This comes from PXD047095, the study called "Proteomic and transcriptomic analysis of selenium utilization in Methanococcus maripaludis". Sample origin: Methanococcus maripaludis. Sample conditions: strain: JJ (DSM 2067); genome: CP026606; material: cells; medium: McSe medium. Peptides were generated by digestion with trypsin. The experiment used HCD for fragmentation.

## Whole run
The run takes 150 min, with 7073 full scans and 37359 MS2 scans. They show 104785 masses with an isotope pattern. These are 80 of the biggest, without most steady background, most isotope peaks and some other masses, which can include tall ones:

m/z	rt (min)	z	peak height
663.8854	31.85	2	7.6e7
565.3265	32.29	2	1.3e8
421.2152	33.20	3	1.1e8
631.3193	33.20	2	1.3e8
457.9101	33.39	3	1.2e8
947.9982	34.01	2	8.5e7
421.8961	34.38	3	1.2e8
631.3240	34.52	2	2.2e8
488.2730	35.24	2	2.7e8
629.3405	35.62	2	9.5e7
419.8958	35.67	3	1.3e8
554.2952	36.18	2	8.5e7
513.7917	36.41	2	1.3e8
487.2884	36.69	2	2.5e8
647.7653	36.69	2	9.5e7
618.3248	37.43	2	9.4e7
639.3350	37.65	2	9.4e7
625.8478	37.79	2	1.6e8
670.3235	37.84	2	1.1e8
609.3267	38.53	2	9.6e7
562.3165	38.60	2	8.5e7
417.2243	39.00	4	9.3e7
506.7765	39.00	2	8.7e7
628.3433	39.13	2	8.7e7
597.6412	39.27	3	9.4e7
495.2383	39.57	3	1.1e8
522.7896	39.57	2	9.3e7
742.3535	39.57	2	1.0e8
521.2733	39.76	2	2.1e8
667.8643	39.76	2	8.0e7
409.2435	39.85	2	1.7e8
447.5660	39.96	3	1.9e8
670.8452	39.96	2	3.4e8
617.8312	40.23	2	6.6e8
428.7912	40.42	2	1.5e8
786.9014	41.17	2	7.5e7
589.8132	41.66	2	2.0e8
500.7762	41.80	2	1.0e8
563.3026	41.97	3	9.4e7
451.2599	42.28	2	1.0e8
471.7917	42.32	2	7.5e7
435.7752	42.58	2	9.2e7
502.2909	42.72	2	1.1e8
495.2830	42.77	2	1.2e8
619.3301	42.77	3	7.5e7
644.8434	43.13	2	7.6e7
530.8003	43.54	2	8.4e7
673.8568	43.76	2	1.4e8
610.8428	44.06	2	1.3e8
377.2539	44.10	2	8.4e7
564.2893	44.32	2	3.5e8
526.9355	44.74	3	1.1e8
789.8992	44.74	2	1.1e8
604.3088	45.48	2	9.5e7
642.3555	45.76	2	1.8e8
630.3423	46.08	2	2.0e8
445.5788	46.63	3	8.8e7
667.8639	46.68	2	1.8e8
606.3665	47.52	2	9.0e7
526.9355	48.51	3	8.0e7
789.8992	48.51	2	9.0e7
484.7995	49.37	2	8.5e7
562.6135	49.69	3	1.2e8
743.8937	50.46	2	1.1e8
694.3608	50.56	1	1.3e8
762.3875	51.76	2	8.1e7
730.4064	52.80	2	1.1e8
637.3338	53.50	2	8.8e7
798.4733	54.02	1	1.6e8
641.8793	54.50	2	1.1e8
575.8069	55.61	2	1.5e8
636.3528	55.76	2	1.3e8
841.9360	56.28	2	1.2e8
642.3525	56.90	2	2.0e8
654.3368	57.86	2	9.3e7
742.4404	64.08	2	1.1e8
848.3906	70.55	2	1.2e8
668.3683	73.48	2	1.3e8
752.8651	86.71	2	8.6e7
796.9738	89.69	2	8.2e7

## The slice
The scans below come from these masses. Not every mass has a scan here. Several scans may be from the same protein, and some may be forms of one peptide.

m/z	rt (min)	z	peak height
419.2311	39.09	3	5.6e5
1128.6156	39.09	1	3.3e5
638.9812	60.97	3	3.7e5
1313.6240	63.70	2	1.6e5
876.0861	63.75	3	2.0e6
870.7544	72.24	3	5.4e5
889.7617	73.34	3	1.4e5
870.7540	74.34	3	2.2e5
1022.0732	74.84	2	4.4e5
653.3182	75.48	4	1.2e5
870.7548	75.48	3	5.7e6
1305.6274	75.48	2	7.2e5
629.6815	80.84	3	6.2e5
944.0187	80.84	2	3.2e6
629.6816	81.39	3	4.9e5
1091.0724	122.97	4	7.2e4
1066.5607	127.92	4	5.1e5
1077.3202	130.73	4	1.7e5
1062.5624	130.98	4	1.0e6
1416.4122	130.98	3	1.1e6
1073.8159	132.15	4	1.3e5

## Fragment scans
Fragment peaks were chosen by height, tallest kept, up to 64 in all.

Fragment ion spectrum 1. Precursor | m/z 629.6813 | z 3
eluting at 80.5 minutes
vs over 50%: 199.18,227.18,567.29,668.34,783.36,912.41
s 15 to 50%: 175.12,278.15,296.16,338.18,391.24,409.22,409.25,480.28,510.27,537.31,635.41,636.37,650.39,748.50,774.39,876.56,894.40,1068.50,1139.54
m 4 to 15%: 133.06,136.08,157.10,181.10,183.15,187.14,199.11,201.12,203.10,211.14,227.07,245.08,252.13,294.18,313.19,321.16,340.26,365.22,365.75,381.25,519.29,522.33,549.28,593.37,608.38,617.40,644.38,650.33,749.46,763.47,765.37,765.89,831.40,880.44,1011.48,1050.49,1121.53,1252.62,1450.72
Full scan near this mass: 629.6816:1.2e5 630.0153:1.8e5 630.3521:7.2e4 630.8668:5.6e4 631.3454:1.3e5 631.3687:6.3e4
Interpretation: IILPPTIAGVEDTGTAYR
Certainty: 99%
Interpreted peaks:
136.08,Imm-Y
157.10,internal GV
175.12,y1
181.10,internal PT-H2O
183.15,internal LP-CO
199.11,internal PT
199.18,a2
211.14,internal LP
227.07,internal ED-H2O
227.18,b2
245.08,internal ED
278.15,internal PPT-H2O
296.16,internal PPT
321.16,y2-NH3
338.18,y2
340.26,b3
409.22,y3
409.25,internal LPPT
480.28,internal PPTIA
510.27,y4
537.31,internal PPTIAG
549.28,y5-H2O
567.29,y5
617.40,b6-H2O
635.41,b6
650.33,y6-H2O
668.34,y6
748.50,b7
774.39,y15^2+
783.36,y7
876.56,b9
894.40,y8-H2O
912.41,y8
1011.48,y9
1050.49,y10-H2O
1068.50,y10
1121.53,y11-H2O
1139.54,y11
1252.62,y12
1450.72,y14

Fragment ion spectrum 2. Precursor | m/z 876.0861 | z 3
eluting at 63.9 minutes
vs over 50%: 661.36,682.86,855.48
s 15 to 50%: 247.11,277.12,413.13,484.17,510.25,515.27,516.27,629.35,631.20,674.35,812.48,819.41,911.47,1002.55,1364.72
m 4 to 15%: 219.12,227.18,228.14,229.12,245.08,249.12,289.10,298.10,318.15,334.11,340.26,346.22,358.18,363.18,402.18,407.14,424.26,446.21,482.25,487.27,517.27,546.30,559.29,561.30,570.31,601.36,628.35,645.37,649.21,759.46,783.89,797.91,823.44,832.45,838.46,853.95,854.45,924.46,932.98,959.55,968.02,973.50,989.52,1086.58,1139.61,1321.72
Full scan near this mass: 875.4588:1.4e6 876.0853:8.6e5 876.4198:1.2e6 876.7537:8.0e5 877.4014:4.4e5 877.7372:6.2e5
Interpretation: EDADAM(ox)LNIASDPGAHFPQNAVK(carb)R
Certainty: 40%
Runners-up: another sequence or form (confidence 60%)
Interpreted peaks:
228.14,internal LN
245.08,b2
298.10,b3-H2O
334.11,internal DAM(ox)
346.22,y2
363.18,internal PGAH
413.13,b4-H2O
446.21,internal AM(ox)LN
484.17,b5-H2O
510.25,internal HFPQ
570.31,y9^2+
631.20,b6-H2O
649.21,b6
674.35,y12-NH3^2+
682.86,y12^2+
783.89,y14^2+
819.41,y15^2+
838.46,y7-NH3
855.48,y7
924.46,y17-NH3^2+
932.98,y17^2+
989.52,y18^2+
1002.55,y8
1139.61,y9
1364.72,y12

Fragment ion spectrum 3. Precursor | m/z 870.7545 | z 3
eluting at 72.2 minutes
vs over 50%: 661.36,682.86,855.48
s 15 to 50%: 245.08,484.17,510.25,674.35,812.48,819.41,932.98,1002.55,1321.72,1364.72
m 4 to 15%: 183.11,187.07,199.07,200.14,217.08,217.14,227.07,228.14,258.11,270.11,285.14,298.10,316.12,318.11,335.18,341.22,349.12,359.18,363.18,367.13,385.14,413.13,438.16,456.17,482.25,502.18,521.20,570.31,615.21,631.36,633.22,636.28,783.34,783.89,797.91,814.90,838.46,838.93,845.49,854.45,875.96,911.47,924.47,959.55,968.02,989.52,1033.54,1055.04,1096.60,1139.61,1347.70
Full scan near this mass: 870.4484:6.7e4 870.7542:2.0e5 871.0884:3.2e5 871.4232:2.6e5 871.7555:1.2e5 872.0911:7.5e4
Interpretation: EDADAMLNIASDPGAHFPQNAVK(carb)R
Certainty: 80%
Runners-up: another sequence or form (confidence 20%)
Interpreted peaks:
187.07,internal DA
200.14,internal LN-CO
217.08,a2
227.07,b2-H2O
228.14,internal LN
245.08,b2
258.11,internal ADA
270.11,internal DPG
285.14,internal HF
298.10,b3-H2O
316.12,b3
318.11,internal DAM
341.22,internal LNI
359.18,internal MLN
363.18,internal PGAH
413.13,b4-H2O
484.17,b5-H2O
502.18,b5
510.25,internal HFPQ
570.31,y9^2+
615.21,b6-H2O
633.22,b6
674.35,y12-NH3^2+
682.86,y12^2+
783.89,y14^2+
819.41,y15^2+
838.46,y7-NH3
855.48,y7
875.96,y16^2+
924.47,y17-NH3^2+
932.98,y17^2+
989.52,y18^2+
1002.55,y8
1055.04,y19^2+
1139.61,y9
1347.70,y12-NH3
1364.72,y12

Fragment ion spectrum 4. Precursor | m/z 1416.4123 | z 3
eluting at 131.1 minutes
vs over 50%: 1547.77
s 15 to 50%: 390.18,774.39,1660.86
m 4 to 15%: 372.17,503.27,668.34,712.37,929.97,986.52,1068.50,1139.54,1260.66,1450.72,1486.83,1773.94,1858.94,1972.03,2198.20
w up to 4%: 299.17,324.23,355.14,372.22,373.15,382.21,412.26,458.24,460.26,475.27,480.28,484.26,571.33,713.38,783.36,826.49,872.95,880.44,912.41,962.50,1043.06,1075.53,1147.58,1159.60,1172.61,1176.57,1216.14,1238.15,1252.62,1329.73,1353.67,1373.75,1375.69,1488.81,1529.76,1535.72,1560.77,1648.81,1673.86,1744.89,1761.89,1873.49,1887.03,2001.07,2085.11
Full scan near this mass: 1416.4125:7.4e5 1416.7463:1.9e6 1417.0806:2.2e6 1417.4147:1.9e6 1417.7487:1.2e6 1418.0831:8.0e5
Interpretation: MSK(carb)IPLIC(cam)IDPHETPTSVLANIILPPTIAGVEDTGTAYR
Certainty: 40%
Runners-up: another sequence or form (confidence 60%)
Interpreted peaks:
299.17,internal LAN
324.23,internal IPL
372.17,b3-H2O
372.22,internal SK(carb)I
373.15,b3-NH3
390.18,b3
412.26,internal LANI
475.27,a4
480.28,internal PPTIA
484.26,internal PLIC(cam)
503.27,b4
668.34,y6
712.37,internal PLIC(cam)ID
774.39,y15^2+
783.36,y7
826.49,b7
912.41,y8
929.97,b16-H2O^2+
986.52,b8
1068.50,y10
1139.54,y11
1252.62,y12
1353.67,y13
1450.72,y14
1529.76,y15-H2O
1547.77,y15
1660.86,y16
1773.94,y17
1887.03,y18
2001.07,y19

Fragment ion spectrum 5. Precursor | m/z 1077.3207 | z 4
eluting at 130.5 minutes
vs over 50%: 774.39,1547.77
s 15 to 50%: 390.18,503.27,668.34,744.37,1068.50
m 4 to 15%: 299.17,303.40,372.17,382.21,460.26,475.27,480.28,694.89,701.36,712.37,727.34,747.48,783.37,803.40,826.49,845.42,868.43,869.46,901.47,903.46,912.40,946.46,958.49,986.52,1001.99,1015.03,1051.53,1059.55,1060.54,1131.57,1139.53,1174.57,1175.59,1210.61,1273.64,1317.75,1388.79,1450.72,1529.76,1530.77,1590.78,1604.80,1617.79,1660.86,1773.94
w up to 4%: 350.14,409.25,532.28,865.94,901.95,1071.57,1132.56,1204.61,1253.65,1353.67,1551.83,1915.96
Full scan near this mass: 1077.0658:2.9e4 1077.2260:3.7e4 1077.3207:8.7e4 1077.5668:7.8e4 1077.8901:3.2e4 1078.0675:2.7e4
Interpretation: M(ox)SK(hib)IPLIC(cam)IDPHETPTSVLANIILPPTIAGVEDTGTAYR
Certainty: 30%
Runners-up: another sequence or form (confidence 70%)
Interpreted peaks:
299.17,internal LAN
409.25,internal LPPT
480.28,internal PPTIA
503.27,b12^3+
668.34,y6
712.37,internal PLIC(cam)ID
774.39,y15^2+
783.37,y7
912.40,y8
1068.50,y10
1139.53,y11
1210.61,b21^2+
1273.64,b10
1353.67,y13
1450.72,y14
1529.76,y15-H2O
1530.77,y15-NH3
1547.77,y15
1660.86,y16
1773.94,y17

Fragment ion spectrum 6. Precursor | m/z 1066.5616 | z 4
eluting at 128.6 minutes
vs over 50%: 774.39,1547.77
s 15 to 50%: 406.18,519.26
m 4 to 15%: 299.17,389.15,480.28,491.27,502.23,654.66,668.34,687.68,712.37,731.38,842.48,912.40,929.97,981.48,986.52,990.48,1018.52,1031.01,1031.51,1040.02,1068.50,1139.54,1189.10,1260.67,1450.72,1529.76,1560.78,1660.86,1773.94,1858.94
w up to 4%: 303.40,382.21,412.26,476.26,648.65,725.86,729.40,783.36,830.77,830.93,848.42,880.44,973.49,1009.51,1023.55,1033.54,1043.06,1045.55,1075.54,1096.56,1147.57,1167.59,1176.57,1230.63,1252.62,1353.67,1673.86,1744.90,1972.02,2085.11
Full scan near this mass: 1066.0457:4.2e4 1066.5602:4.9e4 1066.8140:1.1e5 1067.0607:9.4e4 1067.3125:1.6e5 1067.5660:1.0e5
Compared with scan 1, this peptide measures about 2376.20 Da heavier. The peaks in common include that scan's y6, y7, y8, y10, y11, y12, y14 and y15^2+.
Interpretation: M(ox)SK(carb)IPLIC(cam)IDPHETPTSVLANIILPPTIAGVEDTGTAYR
Certainty: 80%
Runners-up: (carb)-M(ox)SKIPLIC(cam)IDPHETPTSVLANIILPPTIAGVEDTGTAYR (confidence 10%)
The doubt is over which residue is modified.
Interpreted peaks (first sequence):
299.17,internal LAN
389.15,b3-NH3
406.18,b3
412.26,internal LANI
480.28,internal PPTIA
491.27,a4
502.23,b4-NH3
519.26,b4
668.34,y6
712.37,b6-NH3
725.86,y14^2+
729.40,b6
731.38,b19^3+
774.39,y15^2+
783.36,y7
830.77,b22^3+
830.93,y16^2+
842.48,b7
912.40,y8
981.48,b17-H2O^2+
990.48,b17^2+
1031.01,b18-H2O^2+
1031.51,b18-NH3^2+
1040.02,b18^2+
1068.50,y10
1096.56,b19^2+
1139.54,y11
1189.10,b21^2+
1230.63,b10
1252.62,y12
1353.67,y13
1450.72,y14
1529.76,y15-H2O
1547.77,y15
1660.86,y16
1773.94,y17

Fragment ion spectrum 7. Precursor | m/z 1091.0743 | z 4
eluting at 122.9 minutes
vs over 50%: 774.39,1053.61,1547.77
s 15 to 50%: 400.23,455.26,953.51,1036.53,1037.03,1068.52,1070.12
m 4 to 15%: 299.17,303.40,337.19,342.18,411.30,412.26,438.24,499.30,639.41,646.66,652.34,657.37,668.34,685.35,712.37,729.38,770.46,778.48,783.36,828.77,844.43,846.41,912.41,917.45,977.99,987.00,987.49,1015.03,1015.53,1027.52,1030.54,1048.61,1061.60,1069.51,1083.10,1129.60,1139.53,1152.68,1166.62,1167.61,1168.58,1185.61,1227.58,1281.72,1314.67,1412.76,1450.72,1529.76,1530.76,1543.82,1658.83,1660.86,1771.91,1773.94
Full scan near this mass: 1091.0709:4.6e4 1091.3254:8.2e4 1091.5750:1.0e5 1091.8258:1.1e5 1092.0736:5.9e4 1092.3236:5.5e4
Relative to scan 1, this peptide measures about 2474.25 Da heavier. Shared peaks include scan 1's y6, y7, y8, y11, y14 and y15^2+.
Interpretation: RMSKIPLIC(cam)IDPHETPTSVLAN(deam)IILPPTIAGVEDTGTAYR
Certainty: 70%
Runners-up: RMSKIPLIC(cam)IDPHETPTSVLANIILPPTIAGVEDTGTAYR as its M+1 isotope (confidence 20%)
A deamidated peptide is hard to tell from a heavier isotope of the unmodified one.
Interpreted peaks (first sequence):
668.34,y6
712.37,internal PLIC(cam)ID
774.39,y15^2+
783.36,y7
912.41,y8
987.00,b17-NH3^2+
987.49,b17-NH3^2+ 13C
1139.53,y11
1450.72,y14
1529.76,y15-H2O
1530.76,y15-NH3
1543.82,b13-H2O
1547.77,y15
1660.86,y16
1773.94,y17

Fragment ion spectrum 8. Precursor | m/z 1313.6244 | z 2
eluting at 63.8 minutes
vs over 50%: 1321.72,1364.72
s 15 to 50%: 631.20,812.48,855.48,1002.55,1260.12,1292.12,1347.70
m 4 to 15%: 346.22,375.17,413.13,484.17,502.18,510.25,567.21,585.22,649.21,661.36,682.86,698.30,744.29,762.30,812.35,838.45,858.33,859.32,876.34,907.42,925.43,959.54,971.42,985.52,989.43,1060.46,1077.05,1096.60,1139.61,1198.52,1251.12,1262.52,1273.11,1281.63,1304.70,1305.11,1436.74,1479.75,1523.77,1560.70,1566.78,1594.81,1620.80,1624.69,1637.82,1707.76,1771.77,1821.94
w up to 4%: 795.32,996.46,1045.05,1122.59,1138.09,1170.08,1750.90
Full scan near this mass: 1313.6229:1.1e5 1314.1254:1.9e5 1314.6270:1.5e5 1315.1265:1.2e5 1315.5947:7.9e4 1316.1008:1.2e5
Interpretation: EDADAM(ox)LNIASDPGAHFPQNAVK(carb)R
Certainty: 90%
Interpreted peaks:
346.22,y2
375.17,internal M(ox)LN
413.13,b4-H2O
484.17,b5-H2O
502.18,b5
510.25,internal HFPQ
585.22,b6-CH4SO
631.20,b6-H2O
649.21,b6
682.86,y12^2+
698.30,b7-CH4SO
744.29,b7-H2O
762.30,b7
812.35,b8-CH4SO
838.45,y7-NH3
855.48,y7
858.33,b8-H2O
859.32,b8-NH3
876.34,b8
925.43,b9-CH4SO
971.42,b9-H2O
985.52,y8-NH3
989.43,b9
996.46,b10-CH4SO
1002.55,y8
1060.46,b10
1122.59,y9-NH3
1139.61,y9
1198.52,b12-CH4SO
1262.52,b12
1281.63,precursor-CH4SO^2+
1305.11,precursor-NH3^2+
1347.70,y12-NH3
1364.72,y12
1479.75,y13
1560.70,b16-CH4SO
1566.78,y14
1620.80,y15-NH3
1624.69,b16
1637.82,y15
1707.76,b17-CH4SO
1750.90,y16
1771.77,b17

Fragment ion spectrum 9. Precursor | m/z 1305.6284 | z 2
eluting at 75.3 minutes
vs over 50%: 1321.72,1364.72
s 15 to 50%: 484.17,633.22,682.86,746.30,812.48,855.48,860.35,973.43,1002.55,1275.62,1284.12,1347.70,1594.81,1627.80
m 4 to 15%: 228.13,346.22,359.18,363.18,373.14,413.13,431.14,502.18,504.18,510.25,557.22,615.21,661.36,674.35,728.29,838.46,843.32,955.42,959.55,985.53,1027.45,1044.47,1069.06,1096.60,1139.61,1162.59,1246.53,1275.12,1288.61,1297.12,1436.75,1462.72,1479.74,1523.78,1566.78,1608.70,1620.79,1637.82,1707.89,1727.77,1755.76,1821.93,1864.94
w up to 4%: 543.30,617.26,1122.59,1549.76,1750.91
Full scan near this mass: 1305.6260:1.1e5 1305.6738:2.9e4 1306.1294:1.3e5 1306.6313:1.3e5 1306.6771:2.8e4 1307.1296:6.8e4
Relative to scan 8, this peptide measures about 15.99 Da lighter. The peaks in common include scan 8's y8, y9, y12, y12^2+, y13, y14, y15 and y16. Shifted by that mass: that scan's b6 to 633.22, b7 to 746.30, b8 to 860.35, b9 to 973.43, b10 to 1044.47.
Interpretation: EDADAMLNIASDPGAHFPQNAVK(carb)R
Certainty: 90%
Interpreted peaks:
228.13,internal LN
346.22,y2
359.18,internal MLN
363.18,internal PGAH
373.14,internal DADA
413.13,b4-H2O
431.14,b4
484.17,b5-H2O
502.18,b5
510.25,internal HFPQ
615.21,b6-H2O
633.22,b6
674.35,y12-NH3^2+
682.86,y12^2+
728.29,b7-H2O
746.30,b7
838.46,y7-NH3
843.32,b8-NH3
855.48,y7
860.35,b8
955.42,b9-H2O
973.43,b9
985.53,y8-NH3
1002.55,y8
1027.45,b10-NH3
1044.47,b10
1122.59,y9-NH3
1139.61,y9
1246.53,b12
1297.12,precursor-NH3^2+
1347.70,y12-NH3
1364.72,y12
1462.72,y13-NH3
1479.74,y13
1549.76,y14-NH3
1566.78,y14
1608.70,b16
1620.79,y15-NH3
1637.82,y15
1727.77,a17
1750.91,y16
1755.76,b17
1864.94,y17

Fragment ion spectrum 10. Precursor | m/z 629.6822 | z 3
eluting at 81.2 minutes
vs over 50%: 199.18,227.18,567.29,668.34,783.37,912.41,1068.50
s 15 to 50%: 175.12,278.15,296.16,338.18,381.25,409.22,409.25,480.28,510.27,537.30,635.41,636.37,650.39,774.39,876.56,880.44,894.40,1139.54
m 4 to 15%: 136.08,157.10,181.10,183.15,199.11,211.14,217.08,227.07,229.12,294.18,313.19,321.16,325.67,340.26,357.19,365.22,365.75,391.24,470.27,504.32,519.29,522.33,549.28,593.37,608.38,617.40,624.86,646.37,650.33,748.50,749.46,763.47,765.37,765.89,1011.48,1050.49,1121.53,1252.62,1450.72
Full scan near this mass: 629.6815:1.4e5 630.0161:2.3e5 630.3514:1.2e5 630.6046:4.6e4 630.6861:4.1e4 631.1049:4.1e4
Same precursor as scan 1. Recurring here: that scan's y7, y8, y9, y10, y11, y12, y14 and y15^2+.
Interpretation: IILPPTIAGVEDTGTAYR
Certainty: 99%
Interpreted peaks:
136.08,Imm-Y
157.10,internal GV
175.12,y1
181.10,internal PT-H2O
183.15,internal LP-CO
199.11,internal PT
199.18,a2
211.14,internal LP
217.08,internal DT
227.18,b2
229.12,internal VE
278.15,internal PPT-H2O
296.16,internal PPT
321.16,y2-NH3
325.67,y6-H2O^2+
338.18,y2
340.26,b3
409.22,y3
409.25,internal LPPT
480.28,internal PPTIA
510.27,y4
537.30,internal PPTIAG
549.28,y5-H2O
567.29,y5
617.40,b6-H2O
635.41,b6
650.33,y6-H2O
668.34,y6
748.50,b7
774.39,y15^2+
783.37,y7
876.56,b9
894.40,y8-H2O
912.41,y8
1011.48,y9
1050.49,y10-H2O
1068.50,y10
1121.53,y11-H2O
1139.54,y11
1252.62,y12
1450.72,y14

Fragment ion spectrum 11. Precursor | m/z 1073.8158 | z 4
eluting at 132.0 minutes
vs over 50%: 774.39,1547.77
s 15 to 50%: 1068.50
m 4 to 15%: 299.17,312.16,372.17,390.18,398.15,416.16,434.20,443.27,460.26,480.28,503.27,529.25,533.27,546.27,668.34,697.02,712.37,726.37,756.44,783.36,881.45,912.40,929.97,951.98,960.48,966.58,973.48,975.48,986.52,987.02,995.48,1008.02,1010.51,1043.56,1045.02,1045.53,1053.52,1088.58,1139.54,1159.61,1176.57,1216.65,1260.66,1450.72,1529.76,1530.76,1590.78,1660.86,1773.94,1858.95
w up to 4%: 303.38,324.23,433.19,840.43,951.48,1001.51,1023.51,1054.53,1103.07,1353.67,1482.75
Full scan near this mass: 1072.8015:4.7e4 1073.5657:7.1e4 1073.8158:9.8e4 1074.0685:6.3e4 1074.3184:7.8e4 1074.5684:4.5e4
Interpretation: M(ox)SK(lac)IPLIC(cam)IDPHETPTSVLANIILPPTIAGVEDTGTAYR
Certainty: 30%
Runners-up: another sequence or form (confidence 70%)
Interpreted peaks:
299.17,internal LAN
324.23,internal IPL
480.28,internal PPTIA
668.34,y6
712.37,internal PLIC(cam)ID
774.39,y15^2+
783.36,y7
912.40,y8
1054.53,b18^2+
1068.50,y10
1139.54,y11
1216.65,y34^3+
1353.67,y13
1450.72,y14
1529.76,y15-H2O
1530.76,y15-NH3
1547.77,y15
1660.86,y16
1773.94,y17

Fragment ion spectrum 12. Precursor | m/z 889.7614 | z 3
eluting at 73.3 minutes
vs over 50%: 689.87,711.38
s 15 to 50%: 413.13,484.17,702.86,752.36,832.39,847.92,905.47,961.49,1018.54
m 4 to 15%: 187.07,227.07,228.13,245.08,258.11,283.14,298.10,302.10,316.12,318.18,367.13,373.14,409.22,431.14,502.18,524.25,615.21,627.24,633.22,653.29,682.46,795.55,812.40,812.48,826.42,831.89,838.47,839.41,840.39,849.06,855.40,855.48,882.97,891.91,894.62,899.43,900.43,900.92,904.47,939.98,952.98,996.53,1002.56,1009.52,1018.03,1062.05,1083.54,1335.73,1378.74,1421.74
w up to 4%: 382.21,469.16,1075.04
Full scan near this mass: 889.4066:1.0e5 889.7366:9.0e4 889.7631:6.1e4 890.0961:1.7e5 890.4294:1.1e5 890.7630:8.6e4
Interpretation: unknown

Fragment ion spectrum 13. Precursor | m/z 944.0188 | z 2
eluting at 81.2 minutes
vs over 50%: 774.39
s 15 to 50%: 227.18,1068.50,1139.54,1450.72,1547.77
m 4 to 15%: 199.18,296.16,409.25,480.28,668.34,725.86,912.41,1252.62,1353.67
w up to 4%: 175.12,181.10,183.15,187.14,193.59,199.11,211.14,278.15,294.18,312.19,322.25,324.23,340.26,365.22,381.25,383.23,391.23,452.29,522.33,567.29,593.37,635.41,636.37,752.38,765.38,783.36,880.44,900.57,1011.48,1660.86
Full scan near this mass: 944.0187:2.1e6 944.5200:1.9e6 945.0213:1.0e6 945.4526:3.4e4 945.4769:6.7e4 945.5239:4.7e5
Same neutral mass as scan 1, at another charge. Shared peaks include scan 1's y7, y8, y9, y10, y11, y12, y14 and y15^2+.
Interpretation: IILPPTIAGVEDTGTAYR
Certainty: 99%
Interpreted peaks:
175.12,y1
181.10,internal PT-H2O
183.15,internal LP-CO
199.11,internal PT
199.18,a2
211.14,internal LP
227.18,b2
278.15,internal PPT-H2O
294.18,internal PTI-H2O
296.16,internal PPT
312.19,internal PTI
322.25,b3-H2O
324.23,internal ILP
340.26,b3
383.23,internal PTIA
409.25,internal LPPT
480.28,internal PPTIA
567.29,y5
635.41,b6
668.34,y6
725.86,y14^2+
765.38,y15-H2O^2+
774.39,y15^2+
783.36,y7
912.41,y8
1011.48,y9
1068.50,y10
1139.54,y11
1252.62,y12
1353.67,y13
1450.72,y14
1547.77,y15
1660.86,y16

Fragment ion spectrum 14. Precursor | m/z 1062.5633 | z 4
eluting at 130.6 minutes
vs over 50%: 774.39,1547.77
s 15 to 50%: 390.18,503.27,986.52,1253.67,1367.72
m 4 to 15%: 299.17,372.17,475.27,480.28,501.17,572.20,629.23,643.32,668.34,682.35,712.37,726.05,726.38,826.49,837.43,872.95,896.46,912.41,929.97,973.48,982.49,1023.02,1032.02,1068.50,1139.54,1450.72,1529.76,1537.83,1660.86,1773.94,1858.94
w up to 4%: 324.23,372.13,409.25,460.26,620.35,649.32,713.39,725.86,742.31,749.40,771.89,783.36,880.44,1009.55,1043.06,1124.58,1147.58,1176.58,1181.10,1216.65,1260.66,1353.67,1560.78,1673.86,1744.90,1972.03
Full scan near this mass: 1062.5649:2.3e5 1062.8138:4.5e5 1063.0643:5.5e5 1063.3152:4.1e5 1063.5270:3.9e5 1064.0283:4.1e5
Relative to scan 10, the neutral mass is about 2360.20 Da heavier. Recurring here: scan 10's y6, y7, y8, y10, y11, y14 and y15^2+.
Interpretation: MSK(carb)IPLIC(cam)IDPHETPTSVLANIILPPTIAGVEDTGTAYR
Certainty: 80%
Runners-up: (carb)-MSKIPLIC(cam)IDPHETPTSVLANIILPPTIAGVEDTGTAYR (confidence 10%)
The doubt is over which residue is modified.
Interpreted peaks (first sequence):
299.17,internal LAN
324.23,internal IPL
372.17,b3-H2O
390.18,b3
409.25,internal LPPT
475.27,a4
480.28,internal PPTIA
503.27,b4
668.34,y6
712.37,internal PLIC(cam)ID
725.86,y14^2+
726.05,b19^3+
726.38,b19^3+ 13C
774.39,y15^2+
783.36,y7
826.49,b7
912.41,y8
929.97,b16-H2O^2+
973.48,b17-H2O^2+
982.49,b17^2+
986.52,b8
1023.02,b18-H2O^2+
1032.02,b18^2+
1068.50,y10
1139.54,y11
1181.10,b21^2+
1216.65,y34^3+
1353.67,y13
1450.72,y14
1529.76,y15-H2O
1547.77,y15
1660.86,y16
1773.94,y17

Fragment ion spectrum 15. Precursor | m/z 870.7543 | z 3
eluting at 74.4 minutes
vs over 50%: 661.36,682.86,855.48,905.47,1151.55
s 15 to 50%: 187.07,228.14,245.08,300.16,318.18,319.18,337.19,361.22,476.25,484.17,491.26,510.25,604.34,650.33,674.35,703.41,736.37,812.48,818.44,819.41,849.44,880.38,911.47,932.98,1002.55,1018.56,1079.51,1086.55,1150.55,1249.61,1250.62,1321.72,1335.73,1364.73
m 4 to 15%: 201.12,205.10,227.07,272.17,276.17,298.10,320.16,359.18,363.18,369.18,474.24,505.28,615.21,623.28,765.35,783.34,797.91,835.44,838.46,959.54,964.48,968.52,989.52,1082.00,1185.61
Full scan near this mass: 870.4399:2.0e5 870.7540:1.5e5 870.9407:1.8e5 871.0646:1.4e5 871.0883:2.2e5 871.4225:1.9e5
Interpretation: EDADAMLNIASDPGAHFPQNAVK(carb)R
Certainty: 35%
Runners-up: another sequence or form (confidence 65%)
Interpreted peaks:
227.07,b2-H2O
245.08,b2
298.10,b3-H2O
359.18,internal MLN
363.18,internal PGAH
484.17,b5-H2O
510.25,internal HFPQ
615.21,b6-H2O
674.35,y12-NH3^2+
682.86,y12^2+
819.41,y15^2+
838.46,y7-NH3
855.48,y7
932.98,y17^2+
989.52,y18^2+
1002.55,y8
1364.73,y12

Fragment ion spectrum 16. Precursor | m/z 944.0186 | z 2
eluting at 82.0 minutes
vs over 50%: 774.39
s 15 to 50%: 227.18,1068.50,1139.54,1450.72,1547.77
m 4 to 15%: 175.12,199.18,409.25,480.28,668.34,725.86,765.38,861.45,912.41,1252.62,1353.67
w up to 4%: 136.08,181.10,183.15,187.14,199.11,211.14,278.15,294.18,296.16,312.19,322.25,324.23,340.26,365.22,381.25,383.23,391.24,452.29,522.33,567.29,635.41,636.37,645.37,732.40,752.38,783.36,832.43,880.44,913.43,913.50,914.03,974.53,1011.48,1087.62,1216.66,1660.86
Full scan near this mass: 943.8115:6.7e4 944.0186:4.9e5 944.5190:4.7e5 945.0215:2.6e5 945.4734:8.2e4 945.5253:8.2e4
Same precursor as scan 13. Shared peaks include scan 13's y11, y12, y13, y14, y14^2+, y15, y15^2+ and y16.
Interpretation: IILPPTIAGVEDTGTAYR
Certainty: 99%
Interpreted peaks:
136.08,Imm-Y
175.12,y1
181.10,internal PT-H2O
183.15,internal LP-CO
199.11,internal PT
199.18,a2
211.14,internal LP
227.18,b2
278.15,internal PPT-H2O
294.18,internal PTI-H2O
296.16,internal PPT
312.19,internal PTI
322.25,b3-H2O
324.23,internal ILP
340.26,b3
383.23,internal PTIA
409.25,internal LPPT
480.28,internal PPTIA
567.29,y5
635.41,b6
668.34,y6
725.86,y14^2+
765.38,y15-H2O^2+
774.39,y15^2+
783.36,y7
912.41,y8
1011.48,y9
1068.50,y10
1139.54,y11
1252.62,y12
1353.67,y13
1450.72,y14
1547.77,y15
1660.86,y16

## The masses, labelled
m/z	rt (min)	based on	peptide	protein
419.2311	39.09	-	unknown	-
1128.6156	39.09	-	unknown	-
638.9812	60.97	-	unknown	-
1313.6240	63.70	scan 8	EDADAM(ox)LNIASDPGAHFPQNAVK(carb)R	fwdB
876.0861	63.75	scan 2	EDADAM(ox)LNIASDPGAHFPQNAVK(carb)R (only a guess)	fwdB, if the peptide is right
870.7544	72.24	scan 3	EDADAMLNIASDPGAHFPQNAVK(carb)R (uncertain)	fwdB, if the peptide is right
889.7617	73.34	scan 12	unknown	-
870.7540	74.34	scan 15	EDADAMLNIASDPGAHFPQNAVK(carb)R (only a guess)	fwdB, if the peptide is right
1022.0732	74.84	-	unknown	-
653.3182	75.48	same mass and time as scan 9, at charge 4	EDADAMLNIASDPGAHFPQNAVK(carb)R	fwdB
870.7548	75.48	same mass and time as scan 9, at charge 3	EDADAMLNIASDPGAHFPQNAVK(carb)R	fwdB
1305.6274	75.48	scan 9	EDADAMLNIASDPGAHFPQNAVK(carb)R	fwdB
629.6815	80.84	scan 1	IILPPTIAGVEDTGTAYR	fwdB
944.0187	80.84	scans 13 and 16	IILPPTIAGVEDTGTAYR	fwdB
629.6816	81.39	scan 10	IILPPTIAGVEDTGTAYR	fwdB
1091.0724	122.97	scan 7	RMSKIPLIC(cam)IDPHETPTSVLAN(deam)IILPPTIAGVEDTGTAYR (uncertain)	fwdB
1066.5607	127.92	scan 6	M(ox)SK(carb)IPLIC(cam)IDPHETPTSVLANIILPPTIAGVEDTGTAYR (site uncertain)	fwdB
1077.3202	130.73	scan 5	M(ox)SK(hib)IPLIC(cam)IDPHETPTSVLANIILPPTIAGVEDTGTAYR (only a guess)	fwdB, if the peptide is right
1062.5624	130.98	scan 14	MSK(carb)IPLIC(cam)IDPHETPTSVLANIILPPTIAGVEDTGTAYR (site uncertain)	fwdB
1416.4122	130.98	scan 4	MSK(carb)IPLIC(cam)IDPHETPTSVLANIILPPTIAGVEDTGTAYR (only a guess)	fwdB, if the peptide is right
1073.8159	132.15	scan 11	M(ox)SK(lac)IPLIC(cam)IDPHETPTSVLANIILPPTIAGVEDTGTAYR (only a guess)	fwdB, if the peptide is right

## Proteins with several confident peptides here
- Scans 1, 6, 7, 8, 9, 10, 13, 14 and 16: 4 peptides of Formylmethanofuran dehydrogenase subunit B (fwdB, A0A2L1C8P9). These scans cover residues 336-398 of its 434 residues. Scans 2, 3, 4, 5, 11 and 15 may belong here too.